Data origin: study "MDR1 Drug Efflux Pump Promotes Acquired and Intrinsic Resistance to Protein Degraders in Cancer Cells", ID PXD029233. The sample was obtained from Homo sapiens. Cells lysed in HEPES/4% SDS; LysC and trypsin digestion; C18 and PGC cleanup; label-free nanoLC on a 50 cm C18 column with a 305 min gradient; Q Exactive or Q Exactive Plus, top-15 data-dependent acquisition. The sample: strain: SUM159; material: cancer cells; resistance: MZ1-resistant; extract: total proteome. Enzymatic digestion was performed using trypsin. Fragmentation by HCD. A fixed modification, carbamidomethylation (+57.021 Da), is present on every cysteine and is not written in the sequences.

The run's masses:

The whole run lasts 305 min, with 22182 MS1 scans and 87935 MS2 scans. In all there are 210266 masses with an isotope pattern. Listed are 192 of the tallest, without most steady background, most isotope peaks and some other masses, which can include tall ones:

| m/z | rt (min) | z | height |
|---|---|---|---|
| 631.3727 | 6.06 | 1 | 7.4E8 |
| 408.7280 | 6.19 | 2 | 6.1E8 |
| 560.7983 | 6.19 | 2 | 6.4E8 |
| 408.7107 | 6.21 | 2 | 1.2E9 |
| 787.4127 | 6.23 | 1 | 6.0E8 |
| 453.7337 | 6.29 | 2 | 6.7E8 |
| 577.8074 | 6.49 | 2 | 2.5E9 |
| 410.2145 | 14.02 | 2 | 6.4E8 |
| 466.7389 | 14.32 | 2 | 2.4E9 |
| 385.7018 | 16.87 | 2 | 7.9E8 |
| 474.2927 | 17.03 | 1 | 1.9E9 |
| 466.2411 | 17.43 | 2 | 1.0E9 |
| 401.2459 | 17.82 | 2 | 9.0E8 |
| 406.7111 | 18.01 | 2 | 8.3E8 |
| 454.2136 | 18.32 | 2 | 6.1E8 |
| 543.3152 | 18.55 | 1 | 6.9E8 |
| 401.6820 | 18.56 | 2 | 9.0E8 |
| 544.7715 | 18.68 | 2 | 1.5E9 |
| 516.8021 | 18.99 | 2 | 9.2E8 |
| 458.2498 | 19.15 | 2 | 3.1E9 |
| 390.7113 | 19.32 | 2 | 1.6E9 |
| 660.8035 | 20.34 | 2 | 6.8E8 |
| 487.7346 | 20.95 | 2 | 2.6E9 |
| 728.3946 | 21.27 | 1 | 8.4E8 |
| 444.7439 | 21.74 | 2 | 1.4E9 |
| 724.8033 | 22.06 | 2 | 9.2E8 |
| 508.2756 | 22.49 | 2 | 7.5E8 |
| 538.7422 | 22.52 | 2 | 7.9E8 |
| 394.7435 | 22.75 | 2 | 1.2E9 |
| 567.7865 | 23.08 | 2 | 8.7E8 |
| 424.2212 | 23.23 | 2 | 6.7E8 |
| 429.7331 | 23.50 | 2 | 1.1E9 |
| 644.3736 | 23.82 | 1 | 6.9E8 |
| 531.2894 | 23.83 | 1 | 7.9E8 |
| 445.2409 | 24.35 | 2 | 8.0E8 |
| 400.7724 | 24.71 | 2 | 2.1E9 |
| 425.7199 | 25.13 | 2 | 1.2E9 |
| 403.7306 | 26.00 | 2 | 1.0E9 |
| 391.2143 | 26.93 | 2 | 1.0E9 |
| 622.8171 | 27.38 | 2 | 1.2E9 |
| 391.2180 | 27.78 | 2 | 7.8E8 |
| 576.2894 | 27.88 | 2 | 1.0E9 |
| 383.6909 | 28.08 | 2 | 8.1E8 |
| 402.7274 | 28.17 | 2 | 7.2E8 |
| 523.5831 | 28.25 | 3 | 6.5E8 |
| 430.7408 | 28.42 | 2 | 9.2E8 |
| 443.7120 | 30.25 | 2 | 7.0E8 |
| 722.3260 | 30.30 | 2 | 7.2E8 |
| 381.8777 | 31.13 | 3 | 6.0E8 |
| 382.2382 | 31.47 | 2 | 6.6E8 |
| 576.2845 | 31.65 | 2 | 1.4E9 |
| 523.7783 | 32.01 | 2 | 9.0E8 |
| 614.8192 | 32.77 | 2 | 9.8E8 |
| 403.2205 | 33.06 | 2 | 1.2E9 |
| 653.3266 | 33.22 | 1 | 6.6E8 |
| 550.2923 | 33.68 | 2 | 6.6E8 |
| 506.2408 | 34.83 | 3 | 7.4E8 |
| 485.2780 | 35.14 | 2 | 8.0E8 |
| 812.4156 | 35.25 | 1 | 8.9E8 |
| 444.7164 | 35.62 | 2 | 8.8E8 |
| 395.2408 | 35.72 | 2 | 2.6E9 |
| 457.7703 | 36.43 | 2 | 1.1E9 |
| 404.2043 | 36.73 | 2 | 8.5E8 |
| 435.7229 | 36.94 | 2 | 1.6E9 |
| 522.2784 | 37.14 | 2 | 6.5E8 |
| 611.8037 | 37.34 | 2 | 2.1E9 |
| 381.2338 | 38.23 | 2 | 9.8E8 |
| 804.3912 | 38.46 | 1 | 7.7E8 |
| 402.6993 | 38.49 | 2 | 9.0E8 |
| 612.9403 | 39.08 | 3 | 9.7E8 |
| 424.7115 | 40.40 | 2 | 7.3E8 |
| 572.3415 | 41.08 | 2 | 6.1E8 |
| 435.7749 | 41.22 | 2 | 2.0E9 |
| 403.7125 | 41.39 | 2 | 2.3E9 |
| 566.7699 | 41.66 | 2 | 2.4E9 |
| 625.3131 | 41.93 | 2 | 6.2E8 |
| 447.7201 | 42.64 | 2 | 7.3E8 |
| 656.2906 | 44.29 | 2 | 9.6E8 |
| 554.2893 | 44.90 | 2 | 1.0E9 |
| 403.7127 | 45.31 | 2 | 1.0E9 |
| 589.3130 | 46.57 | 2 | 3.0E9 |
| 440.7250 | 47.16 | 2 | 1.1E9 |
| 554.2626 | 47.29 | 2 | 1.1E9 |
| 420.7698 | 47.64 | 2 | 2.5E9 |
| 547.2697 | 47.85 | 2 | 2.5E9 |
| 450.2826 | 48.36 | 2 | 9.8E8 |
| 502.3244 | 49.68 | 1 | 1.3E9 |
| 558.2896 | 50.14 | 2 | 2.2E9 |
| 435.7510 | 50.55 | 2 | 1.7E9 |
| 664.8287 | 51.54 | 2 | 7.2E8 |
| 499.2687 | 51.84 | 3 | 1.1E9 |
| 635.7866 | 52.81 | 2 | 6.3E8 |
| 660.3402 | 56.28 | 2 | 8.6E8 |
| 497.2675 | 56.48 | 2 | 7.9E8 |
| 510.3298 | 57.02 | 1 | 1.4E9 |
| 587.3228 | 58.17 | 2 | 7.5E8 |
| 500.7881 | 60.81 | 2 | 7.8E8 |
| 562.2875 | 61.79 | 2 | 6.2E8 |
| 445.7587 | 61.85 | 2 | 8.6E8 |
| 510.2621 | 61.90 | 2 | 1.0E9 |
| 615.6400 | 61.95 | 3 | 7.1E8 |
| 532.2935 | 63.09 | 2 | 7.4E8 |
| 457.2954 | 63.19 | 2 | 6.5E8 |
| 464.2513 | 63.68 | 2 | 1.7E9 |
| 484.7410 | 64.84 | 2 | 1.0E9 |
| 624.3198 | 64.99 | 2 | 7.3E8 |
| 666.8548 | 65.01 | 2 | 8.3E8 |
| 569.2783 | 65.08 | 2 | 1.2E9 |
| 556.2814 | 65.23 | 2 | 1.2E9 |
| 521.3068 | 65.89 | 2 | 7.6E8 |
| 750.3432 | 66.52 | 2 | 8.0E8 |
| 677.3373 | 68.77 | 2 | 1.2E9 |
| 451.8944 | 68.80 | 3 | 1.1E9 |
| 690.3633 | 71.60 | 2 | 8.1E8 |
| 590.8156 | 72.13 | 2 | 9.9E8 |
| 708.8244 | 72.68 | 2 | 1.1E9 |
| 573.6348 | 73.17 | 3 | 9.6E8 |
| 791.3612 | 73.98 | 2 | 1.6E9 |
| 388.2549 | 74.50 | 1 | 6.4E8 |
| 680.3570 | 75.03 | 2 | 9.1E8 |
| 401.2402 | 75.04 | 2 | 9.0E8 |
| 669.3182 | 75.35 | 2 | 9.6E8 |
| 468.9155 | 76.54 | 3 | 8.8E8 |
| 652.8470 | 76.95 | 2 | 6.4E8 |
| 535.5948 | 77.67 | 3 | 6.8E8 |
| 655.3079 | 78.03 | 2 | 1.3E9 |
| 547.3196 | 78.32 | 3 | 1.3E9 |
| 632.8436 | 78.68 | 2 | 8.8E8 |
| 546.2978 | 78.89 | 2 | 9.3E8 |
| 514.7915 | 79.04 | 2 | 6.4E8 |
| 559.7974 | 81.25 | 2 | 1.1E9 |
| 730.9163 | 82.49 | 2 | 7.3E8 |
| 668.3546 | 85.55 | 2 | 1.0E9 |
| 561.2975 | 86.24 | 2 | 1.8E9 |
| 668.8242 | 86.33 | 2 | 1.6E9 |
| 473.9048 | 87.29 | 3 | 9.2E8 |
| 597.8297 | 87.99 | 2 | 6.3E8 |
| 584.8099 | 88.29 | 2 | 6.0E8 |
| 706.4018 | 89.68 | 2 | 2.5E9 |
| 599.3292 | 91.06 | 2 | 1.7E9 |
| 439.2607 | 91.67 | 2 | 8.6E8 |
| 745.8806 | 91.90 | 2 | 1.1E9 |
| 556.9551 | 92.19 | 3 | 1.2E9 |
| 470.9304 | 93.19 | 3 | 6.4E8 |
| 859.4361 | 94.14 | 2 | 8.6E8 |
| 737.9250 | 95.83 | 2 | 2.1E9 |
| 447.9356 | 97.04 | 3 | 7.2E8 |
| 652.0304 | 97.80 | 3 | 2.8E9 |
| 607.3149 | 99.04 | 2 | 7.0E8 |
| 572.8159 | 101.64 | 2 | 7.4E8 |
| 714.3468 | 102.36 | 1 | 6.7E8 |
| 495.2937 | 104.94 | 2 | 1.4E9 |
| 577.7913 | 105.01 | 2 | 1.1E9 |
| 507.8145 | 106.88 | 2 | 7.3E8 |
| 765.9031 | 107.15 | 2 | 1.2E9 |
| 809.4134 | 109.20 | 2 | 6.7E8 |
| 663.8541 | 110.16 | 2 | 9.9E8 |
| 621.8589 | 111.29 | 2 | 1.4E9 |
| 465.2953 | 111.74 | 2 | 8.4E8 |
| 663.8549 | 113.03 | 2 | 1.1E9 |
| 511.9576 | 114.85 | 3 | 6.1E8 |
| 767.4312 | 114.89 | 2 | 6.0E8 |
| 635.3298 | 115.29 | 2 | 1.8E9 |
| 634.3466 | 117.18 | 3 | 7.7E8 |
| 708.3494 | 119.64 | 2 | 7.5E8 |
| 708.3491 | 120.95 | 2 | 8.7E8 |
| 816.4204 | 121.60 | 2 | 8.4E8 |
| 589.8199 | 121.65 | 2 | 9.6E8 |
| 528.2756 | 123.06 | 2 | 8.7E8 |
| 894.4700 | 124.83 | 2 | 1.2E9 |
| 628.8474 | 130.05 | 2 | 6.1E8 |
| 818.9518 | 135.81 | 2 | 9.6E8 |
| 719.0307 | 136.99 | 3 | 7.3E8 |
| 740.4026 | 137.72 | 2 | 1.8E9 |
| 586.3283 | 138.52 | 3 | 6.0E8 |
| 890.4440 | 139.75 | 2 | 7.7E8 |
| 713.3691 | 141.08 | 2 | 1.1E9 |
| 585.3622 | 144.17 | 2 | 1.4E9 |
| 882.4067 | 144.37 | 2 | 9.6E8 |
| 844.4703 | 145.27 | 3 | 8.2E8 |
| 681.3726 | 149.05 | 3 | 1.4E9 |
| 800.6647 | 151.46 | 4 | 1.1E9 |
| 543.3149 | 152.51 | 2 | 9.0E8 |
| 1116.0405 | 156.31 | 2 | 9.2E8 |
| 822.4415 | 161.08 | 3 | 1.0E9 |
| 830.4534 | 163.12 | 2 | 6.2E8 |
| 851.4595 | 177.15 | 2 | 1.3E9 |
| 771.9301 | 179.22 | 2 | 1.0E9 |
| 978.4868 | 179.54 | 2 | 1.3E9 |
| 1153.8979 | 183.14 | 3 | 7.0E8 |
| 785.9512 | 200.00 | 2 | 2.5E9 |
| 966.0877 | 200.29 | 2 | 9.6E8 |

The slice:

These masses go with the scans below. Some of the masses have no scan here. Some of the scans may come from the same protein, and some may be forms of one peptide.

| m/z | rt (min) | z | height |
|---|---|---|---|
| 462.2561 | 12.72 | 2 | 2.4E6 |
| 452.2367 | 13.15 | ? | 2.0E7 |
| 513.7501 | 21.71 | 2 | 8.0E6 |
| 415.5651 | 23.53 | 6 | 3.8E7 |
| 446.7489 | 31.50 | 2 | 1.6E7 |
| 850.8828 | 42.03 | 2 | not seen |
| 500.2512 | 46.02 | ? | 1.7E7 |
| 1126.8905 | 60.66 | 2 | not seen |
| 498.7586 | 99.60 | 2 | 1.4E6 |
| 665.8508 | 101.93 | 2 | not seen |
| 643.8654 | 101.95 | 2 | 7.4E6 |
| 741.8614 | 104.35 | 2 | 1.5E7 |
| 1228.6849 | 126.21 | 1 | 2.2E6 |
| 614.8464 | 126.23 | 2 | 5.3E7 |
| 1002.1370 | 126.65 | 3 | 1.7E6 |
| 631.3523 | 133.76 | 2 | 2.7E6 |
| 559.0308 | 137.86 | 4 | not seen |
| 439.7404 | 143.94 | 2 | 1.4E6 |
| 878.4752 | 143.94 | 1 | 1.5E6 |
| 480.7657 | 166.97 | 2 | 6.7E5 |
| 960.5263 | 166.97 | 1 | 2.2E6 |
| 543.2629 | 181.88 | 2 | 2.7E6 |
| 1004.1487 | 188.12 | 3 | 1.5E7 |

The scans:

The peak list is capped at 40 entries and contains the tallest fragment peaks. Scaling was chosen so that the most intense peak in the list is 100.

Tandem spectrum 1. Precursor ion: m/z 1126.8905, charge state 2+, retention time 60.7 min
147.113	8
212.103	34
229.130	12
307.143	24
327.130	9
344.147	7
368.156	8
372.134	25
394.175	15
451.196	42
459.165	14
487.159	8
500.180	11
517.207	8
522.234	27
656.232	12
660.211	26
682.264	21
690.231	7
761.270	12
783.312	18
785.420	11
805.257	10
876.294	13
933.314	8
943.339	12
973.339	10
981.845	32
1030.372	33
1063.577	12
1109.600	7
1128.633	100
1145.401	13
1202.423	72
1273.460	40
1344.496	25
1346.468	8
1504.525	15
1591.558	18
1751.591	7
Call: [Acetyl]-MDPNCSCATGGSCTCTGSCK
Match probability: 90%
Not ruled out: nothing close
Fragment annotation: y1 147.113, y2 307.143, y3 394.175, y4 451.196, b4 500.180, b5 660.211

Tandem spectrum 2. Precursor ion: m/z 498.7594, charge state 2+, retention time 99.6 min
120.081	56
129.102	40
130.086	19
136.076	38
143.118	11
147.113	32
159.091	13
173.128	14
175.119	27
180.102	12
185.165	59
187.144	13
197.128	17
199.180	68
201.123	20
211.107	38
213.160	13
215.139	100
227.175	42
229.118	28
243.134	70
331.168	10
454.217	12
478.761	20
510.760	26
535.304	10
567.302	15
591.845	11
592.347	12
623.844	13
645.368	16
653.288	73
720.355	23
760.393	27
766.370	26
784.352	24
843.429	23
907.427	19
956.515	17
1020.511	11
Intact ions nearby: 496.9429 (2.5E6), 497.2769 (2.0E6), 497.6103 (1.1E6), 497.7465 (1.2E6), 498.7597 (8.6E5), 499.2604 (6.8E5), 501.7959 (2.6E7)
Call: VIDLDM[Oxidation]FK
Match probability: 90%
Not ruled out: nothing close
Fragment annotation: imm. F 120.081, y1-H2O 129.102, y1-NH3 130.086, y1 147.113, a2 185.165, b2 213.160, y6-CH4SO 720.355, y6 784.352

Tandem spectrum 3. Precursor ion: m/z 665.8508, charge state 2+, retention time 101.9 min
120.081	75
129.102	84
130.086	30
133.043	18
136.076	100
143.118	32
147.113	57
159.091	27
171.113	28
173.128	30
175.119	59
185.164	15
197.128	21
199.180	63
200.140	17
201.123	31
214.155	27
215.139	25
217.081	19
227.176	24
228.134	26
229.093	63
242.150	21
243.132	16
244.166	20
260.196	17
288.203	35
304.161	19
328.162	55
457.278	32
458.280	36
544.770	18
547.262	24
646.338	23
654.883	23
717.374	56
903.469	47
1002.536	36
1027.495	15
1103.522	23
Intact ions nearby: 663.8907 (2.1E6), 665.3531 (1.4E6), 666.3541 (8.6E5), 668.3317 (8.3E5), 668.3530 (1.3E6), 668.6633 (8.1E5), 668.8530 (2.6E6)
Call: NNVVWALTEQR with an M+1 precursor
Match probability: 65%
Not ruled out: nothing close
Fragment annotation: imm. W 159.091, y1 175.119, b2 229.093, b3 328.162, y7 903.469, y8 1002.536

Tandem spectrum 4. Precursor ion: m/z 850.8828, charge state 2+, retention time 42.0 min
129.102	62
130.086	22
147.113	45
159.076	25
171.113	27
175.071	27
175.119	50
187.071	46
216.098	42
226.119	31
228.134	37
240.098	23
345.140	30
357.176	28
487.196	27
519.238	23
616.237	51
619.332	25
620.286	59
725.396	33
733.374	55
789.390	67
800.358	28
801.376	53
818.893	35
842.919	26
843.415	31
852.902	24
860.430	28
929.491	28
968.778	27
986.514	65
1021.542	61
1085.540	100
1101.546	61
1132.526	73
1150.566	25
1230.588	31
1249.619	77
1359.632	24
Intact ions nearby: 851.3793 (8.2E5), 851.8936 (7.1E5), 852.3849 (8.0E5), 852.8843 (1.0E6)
Call: TPQCEPQAPEM[Oxidation]LQR
Match probability: 90%
Not ruled out: nothing close
Fragment annotation: a2 171.113, y1 175.119, b4 487.196, b5 616.237, y6-CH4SO 725.396, y6 789.390, y13(2+) 800.358, prec-CH4SO(2+) 818.893, y7 860.430, y9-CH4SO 1021.542, y9 1085.540

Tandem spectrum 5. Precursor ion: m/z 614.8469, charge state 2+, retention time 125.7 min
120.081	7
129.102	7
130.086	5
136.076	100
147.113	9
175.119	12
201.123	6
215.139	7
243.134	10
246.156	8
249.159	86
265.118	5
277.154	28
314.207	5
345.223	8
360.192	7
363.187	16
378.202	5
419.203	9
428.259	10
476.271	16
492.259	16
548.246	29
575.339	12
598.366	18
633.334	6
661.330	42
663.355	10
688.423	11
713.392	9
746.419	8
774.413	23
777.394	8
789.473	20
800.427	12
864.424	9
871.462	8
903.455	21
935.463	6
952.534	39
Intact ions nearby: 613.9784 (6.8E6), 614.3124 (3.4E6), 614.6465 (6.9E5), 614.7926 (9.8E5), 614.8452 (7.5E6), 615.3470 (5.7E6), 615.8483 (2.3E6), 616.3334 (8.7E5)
Call: YLYTLVITDK
Match probability: 99%
Not ruled out: nothing close
Fragment annotation: y1-H2O 129.102, y1-NH3 130.086, imm. Y 136.076, y1 147.113, int. TL 215.139, a2 249.159, int. YT 265.118, b2 277.154, int. TLV 314.207, int. LYT-H2O 360.192, y3 363.187, int. LYT 378.202, y4 476.271, y5 575.339, y6 688.423, y7 789.473, y8 952.534

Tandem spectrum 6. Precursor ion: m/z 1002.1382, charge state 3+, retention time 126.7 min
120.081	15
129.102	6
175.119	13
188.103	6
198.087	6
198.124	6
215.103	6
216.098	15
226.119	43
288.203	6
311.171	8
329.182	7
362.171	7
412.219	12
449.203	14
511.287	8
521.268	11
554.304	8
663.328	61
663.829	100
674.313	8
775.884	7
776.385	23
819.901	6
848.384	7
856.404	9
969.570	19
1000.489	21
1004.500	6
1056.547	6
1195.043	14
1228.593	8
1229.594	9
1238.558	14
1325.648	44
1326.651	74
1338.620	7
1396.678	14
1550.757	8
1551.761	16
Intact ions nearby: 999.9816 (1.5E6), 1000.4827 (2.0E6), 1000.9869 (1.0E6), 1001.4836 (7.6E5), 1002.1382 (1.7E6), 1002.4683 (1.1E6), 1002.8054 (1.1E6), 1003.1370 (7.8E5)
Call: NTITVSPFSGESDICPQDSSTNIHELR
Match probability: 90%
Not ruled out: nothing close
Fragment annotation: imm. F 120.081, y1 175.119, a2 188.103, b2-H2O 198.087, b2 216.098, y2 288.203, b3-H2O 311.171, b3 329.182, b4-H2O 412.219, b5-H2O 511.287, y4 554.304, b10 1004.500, y9 1056.547, y21(2+) 1195.043, y22(2+) 1238.558, y24(2+) 1338.620, y12 1396.678

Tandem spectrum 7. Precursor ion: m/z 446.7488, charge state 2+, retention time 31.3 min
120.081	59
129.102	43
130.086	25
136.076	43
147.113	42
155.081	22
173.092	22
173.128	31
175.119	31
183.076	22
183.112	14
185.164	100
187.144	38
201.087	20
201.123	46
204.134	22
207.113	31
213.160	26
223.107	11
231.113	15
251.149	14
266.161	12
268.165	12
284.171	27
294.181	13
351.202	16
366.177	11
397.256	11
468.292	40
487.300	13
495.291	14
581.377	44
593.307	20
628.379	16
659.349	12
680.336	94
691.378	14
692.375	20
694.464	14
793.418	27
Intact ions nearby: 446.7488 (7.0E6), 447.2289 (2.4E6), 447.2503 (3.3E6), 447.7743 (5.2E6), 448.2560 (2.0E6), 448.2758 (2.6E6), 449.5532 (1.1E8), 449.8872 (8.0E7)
Call: VLGQGSFGK
Match probability: 99%
Not ruled out: nothing close
Fragment annotation: imm. F 120.081, y1-H2O 129.102, y1-NH3 130.086, y1 147.113, a2 185.164, y2 204.134, b2 213.160, y3 351.202, y7 680.336, y8 793.418

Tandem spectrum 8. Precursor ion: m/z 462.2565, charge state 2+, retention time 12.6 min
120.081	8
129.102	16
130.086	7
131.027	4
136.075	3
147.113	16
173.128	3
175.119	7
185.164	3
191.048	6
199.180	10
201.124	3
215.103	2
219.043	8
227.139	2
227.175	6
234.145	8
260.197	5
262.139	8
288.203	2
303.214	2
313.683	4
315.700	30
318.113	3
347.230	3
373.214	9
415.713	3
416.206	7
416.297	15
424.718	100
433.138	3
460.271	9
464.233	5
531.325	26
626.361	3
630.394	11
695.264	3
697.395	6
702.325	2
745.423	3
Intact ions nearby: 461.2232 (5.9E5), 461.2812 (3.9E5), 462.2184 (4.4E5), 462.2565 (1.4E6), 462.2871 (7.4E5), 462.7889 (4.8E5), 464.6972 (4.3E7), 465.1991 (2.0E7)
Call: IDYDRIK with an M+1 precursor
Match probability: 75%
Not ruled out: nothing close
Fragment annotation: y1-H2O 129.102, y1-NH3 130.086, imm. Y 136.075, y1 147.113, a2 201.124, y2 260.197, y3 416.297, y4 531.325

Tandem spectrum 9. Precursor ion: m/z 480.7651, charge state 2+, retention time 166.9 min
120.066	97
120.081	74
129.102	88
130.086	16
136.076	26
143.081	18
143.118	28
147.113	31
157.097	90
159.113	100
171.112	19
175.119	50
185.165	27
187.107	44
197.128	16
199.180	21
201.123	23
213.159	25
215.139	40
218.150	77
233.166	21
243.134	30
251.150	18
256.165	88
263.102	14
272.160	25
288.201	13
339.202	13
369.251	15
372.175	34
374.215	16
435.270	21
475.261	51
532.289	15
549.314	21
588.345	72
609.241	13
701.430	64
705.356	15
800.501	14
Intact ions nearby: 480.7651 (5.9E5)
Call: SVLEEIGLT
Match probability: 90%
Not ruled out: nothing close
Fragment annotation: y1 120.066, a2 159.113, b2 187.107, y2-H2O 215.139, y3-H2O 272.160, int. LEE 372.175, y5 532.289

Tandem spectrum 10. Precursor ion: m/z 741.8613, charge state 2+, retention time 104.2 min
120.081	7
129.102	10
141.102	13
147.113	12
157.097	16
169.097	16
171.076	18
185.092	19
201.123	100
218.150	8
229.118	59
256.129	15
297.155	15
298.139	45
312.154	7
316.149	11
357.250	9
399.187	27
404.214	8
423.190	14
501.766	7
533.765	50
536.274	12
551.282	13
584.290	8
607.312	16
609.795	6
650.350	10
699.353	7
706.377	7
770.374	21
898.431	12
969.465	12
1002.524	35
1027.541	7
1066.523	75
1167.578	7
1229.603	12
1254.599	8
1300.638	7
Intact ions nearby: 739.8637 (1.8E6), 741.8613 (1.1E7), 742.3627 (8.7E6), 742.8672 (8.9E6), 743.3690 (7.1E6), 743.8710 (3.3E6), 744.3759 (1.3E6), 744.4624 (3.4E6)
Call: DLSTPAQYALM[Oxidation]EK
Match probability: 99%
Not ruled out: nothing close
Fragment annotation: y1-H2O 129.102, int. PA-CO 141.102, y1 147.113, int. PA 169.097, a2 201.123, b2 229.118, int. PAQ 297.155, b3-H2O 298.139, b3 316.149, b4-H2O 399.187, y3 423.190, y9-CH4SO(2+) 501.766, y9(2+) 533.765, y4 536.274, y10(2+) 584.290, y5 607.312, y6-CH4SO 706.377, y6 770.374, y7 898.431, y8 969.465, y9-CH4SO 1002.524, y9 1066.523, y10 1167.578, y11 1254.599

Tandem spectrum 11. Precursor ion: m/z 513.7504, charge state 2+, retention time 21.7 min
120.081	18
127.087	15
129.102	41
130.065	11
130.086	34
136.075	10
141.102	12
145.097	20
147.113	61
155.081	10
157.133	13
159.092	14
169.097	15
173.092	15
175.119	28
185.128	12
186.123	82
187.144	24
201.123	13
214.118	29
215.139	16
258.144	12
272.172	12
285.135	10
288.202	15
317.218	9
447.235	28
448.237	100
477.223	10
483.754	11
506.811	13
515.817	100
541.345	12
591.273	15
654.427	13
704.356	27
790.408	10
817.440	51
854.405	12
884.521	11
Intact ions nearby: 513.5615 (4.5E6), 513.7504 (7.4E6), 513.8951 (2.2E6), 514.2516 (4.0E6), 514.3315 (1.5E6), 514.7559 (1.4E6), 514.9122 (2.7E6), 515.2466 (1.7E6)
Call: ATNM[Oxidation]EFAVK
Match probability: 60%
Not ruled out: ATNMEYAVK (30%)
Fragment annotation for the first candidate: imm. F 120.081, y1-H2O 129.102, y1-NH3 130.086, a2 145.097, y1 147.113, b2-H2O 155.081, b2 173.092, y3 317.218, y7-CH4SO 790.408, y7 854.405

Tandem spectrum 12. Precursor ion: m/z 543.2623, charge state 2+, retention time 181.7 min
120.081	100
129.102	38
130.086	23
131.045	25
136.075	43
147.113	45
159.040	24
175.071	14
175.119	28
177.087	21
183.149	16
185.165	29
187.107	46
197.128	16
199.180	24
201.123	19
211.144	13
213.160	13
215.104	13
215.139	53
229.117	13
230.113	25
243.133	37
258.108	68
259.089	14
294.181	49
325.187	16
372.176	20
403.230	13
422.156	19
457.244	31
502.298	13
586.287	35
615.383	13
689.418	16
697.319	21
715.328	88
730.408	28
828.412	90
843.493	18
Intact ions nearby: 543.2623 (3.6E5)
Call: QLEEEPGQR
Match probability: 60%
Not ruled out: QELEEPGQR (15%)
Fragment annotation for the first candidate: y1 175.119, y4 457.244, y5 586.287, y6-H2O 697.319, y6 715.328

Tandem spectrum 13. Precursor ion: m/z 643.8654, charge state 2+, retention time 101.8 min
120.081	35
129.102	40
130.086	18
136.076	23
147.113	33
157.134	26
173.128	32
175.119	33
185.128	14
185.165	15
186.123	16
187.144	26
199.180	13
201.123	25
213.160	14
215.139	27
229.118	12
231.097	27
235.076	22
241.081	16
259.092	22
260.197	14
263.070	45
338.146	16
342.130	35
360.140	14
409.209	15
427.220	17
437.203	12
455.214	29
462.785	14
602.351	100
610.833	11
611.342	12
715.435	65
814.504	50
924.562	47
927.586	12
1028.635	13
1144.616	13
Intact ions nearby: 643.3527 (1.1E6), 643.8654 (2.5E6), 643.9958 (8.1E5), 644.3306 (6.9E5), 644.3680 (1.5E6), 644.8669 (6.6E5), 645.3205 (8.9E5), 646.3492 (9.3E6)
Call: EETLVIPSTGIK
Match probability: 99%
Not ruled out: nothing close
Fragment annotation: y1-H2O 129.102, y1-NH3 130.086, y1 147.113, int. LV-CO 185.165, int. TL-CO 187.144, int. LV 213.160, int. TL 215.139, a2 231.097, b2-H2O 241.081, b2 259.092, y2 260.197, b3-H2O 342.130, b3 360.140, b4-H2O 455.214, y6 602.351, y7 715.435, y8 814.504, y9 927.586, y10 1028.635

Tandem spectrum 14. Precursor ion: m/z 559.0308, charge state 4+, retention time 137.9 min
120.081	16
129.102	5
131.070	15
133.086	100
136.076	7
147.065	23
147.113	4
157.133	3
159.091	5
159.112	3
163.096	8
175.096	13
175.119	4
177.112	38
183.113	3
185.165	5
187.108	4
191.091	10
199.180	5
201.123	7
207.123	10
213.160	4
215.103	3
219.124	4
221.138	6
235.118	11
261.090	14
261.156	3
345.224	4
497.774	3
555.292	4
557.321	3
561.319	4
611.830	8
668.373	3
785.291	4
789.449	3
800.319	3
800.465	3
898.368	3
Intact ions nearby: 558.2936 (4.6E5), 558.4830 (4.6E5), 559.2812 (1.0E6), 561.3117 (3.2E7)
Call: VHNGM[Oxidation]DDLILDGHNILDGLR
Match probability: 90%
Not ruled out: nothing close
Fragment annotation: y1 175.119, b2-H2O 219.124, y3 345.224, y9(2+) 497.774, y10(2+) 555.292, y11(2+) 611.830, y12(2+) 668.373, b7 785.291, y7 800.465, b8 898.368

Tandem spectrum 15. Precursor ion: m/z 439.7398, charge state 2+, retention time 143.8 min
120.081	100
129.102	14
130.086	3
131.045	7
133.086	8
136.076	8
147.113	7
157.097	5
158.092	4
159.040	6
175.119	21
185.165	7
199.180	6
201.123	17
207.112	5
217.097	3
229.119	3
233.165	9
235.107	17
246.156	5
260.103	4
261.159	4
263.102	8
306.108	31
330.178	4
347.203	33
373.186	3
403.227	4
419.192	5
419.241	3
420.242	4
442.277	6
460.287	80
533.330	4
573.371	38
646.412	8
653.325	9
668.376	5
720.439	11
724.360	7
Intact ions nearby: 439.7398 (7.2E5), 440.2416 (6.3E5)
Call: [Carbamyl]-DFLLTAR
Match probability: 90%
Not ruled out: nothing close
Fragment annotation: imm. F 120.081, a1 131.045, y1-NH3 158.092, b1 159.040, y1 175.119, int. FL-CO 233.165, y2 246.156, int. FL 261.159, b2 306.108, y3-NH3 330.178, y3 347.203, b3 419.192, y4-H2O 442.277, y4 460.287, y5 573.371, y6 720.439

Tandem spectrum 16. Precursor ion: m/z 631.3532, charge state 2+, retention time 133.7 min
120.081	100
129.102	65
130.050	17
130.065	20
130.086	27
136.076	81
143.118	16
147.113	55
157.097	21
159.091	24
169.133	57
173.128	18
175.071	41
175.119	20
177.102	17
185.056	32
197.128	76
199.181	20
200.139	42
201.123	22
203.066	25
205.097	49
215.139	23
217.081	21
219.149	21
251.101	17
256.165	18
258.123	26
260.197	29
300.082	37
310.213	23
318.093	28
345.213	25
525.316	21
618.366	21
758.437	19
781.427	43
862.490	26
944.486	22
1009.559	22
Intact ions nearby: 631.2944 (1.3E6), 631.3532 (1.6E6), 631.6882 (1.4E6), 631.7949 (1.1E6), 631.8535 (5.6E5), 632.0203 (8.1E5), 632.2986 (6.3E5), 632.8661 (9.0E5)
Call: WAFVLASAAPTK
Match probability: 70%
Not ruled out: KRM[Oxidation]EIQEAIK (5%)
Fragment annotation for the first candidate: imm. F 120.081, y1-H2O 129.102, y1-NH3 130.086, y1 147.113, imm. W 159.091, b2 258.123, y3 345.213, y8 758.437
Probably co-isolated: DSDYYNMLLK/2 at m/z 631.29, with b2 203.066, y2 260.197, b3 318.093, y5 618.366, y6 781.427, y7 944.486

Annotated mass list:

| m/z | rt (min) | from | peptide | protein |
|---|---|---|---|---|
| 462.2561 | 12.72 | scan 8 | IDYDRIK with an M+1 precursor (uncertain) | - |
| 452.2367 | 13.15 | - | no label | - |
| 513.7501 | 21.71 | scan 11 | ATNM[Oxidation]EFAVK (uncertain) | RPS6KA3, if the peptide is right |
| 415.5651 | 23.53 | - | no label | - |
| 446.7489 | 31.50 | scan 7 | VLGQGSFGK | RPS6KA3 (or a close relative) |
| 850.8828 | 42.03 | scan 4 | TPQCEPQAPEM[Oxidation]LQR | NFKB2 |
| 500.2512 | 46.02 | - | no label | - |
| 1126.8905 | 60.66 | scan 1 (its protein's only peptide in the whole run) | [Acetyl]-MDPNCSCATGGSCTCTGSCK | MT1A (rests on one peptide) |
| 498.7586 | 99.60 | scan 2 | VIDLDM[Oxidation]FK | PREPL |
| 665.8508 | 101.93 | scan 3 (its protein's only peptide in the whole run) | NNVVWALTEQR with an M+1 precursor (uncertain) | TECPR2, if the peptide is right (rests on one peptide) |
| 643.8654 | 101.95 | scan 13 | EETLVIPSTGIK | LTV1 |
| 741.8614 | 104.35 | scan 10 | DLSTPAQYALM[Oxidation]EK | RAB34 |
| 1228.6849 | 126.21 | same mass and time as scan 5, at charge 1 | YLYTLVITDK | RPL38 |
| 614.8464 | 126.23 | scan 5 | YLYTLVITDK | RPL38 |
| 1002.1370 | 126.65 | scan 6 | NTITVSPFSGESDICPQDSSTNIHELR | PNPLA2 |
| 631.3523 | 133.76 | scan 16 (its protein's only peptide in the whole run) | WAFVLASAAPTK (uncertain) | TECPR2, if the peptide is right (rests on one peptide) |
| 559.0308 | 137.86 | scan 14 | VHNGM[Oxidation]DDLILDGHNILDGLR | GOSR2 |
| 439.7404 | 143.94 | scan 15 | [Carbamyl]-DFLLTAR | RPL38 |
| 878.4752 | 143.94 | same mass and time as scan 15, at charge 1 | [Carbamyl]-DFLLTAR | RPL38 |
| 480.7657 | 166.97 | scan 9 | SVLEEIGLT | AP1S2 |
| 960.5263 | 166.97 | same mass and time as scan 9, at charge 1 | SVLEEIGLT | AP1S2 |
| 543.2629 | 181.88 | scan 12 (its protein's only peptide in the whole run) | QLEEEPGQR (uncertain) | TCHH, if the peptide is right (rests on one peptide) |
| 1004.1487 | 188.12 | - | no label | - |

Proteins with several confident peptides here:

- Scans 5 and 15: 2 peptides of Large ribosomal subunit protein eL38 (RPL38, P63173). These scans cover residues 10-16 and 41-50 of its 70 residues.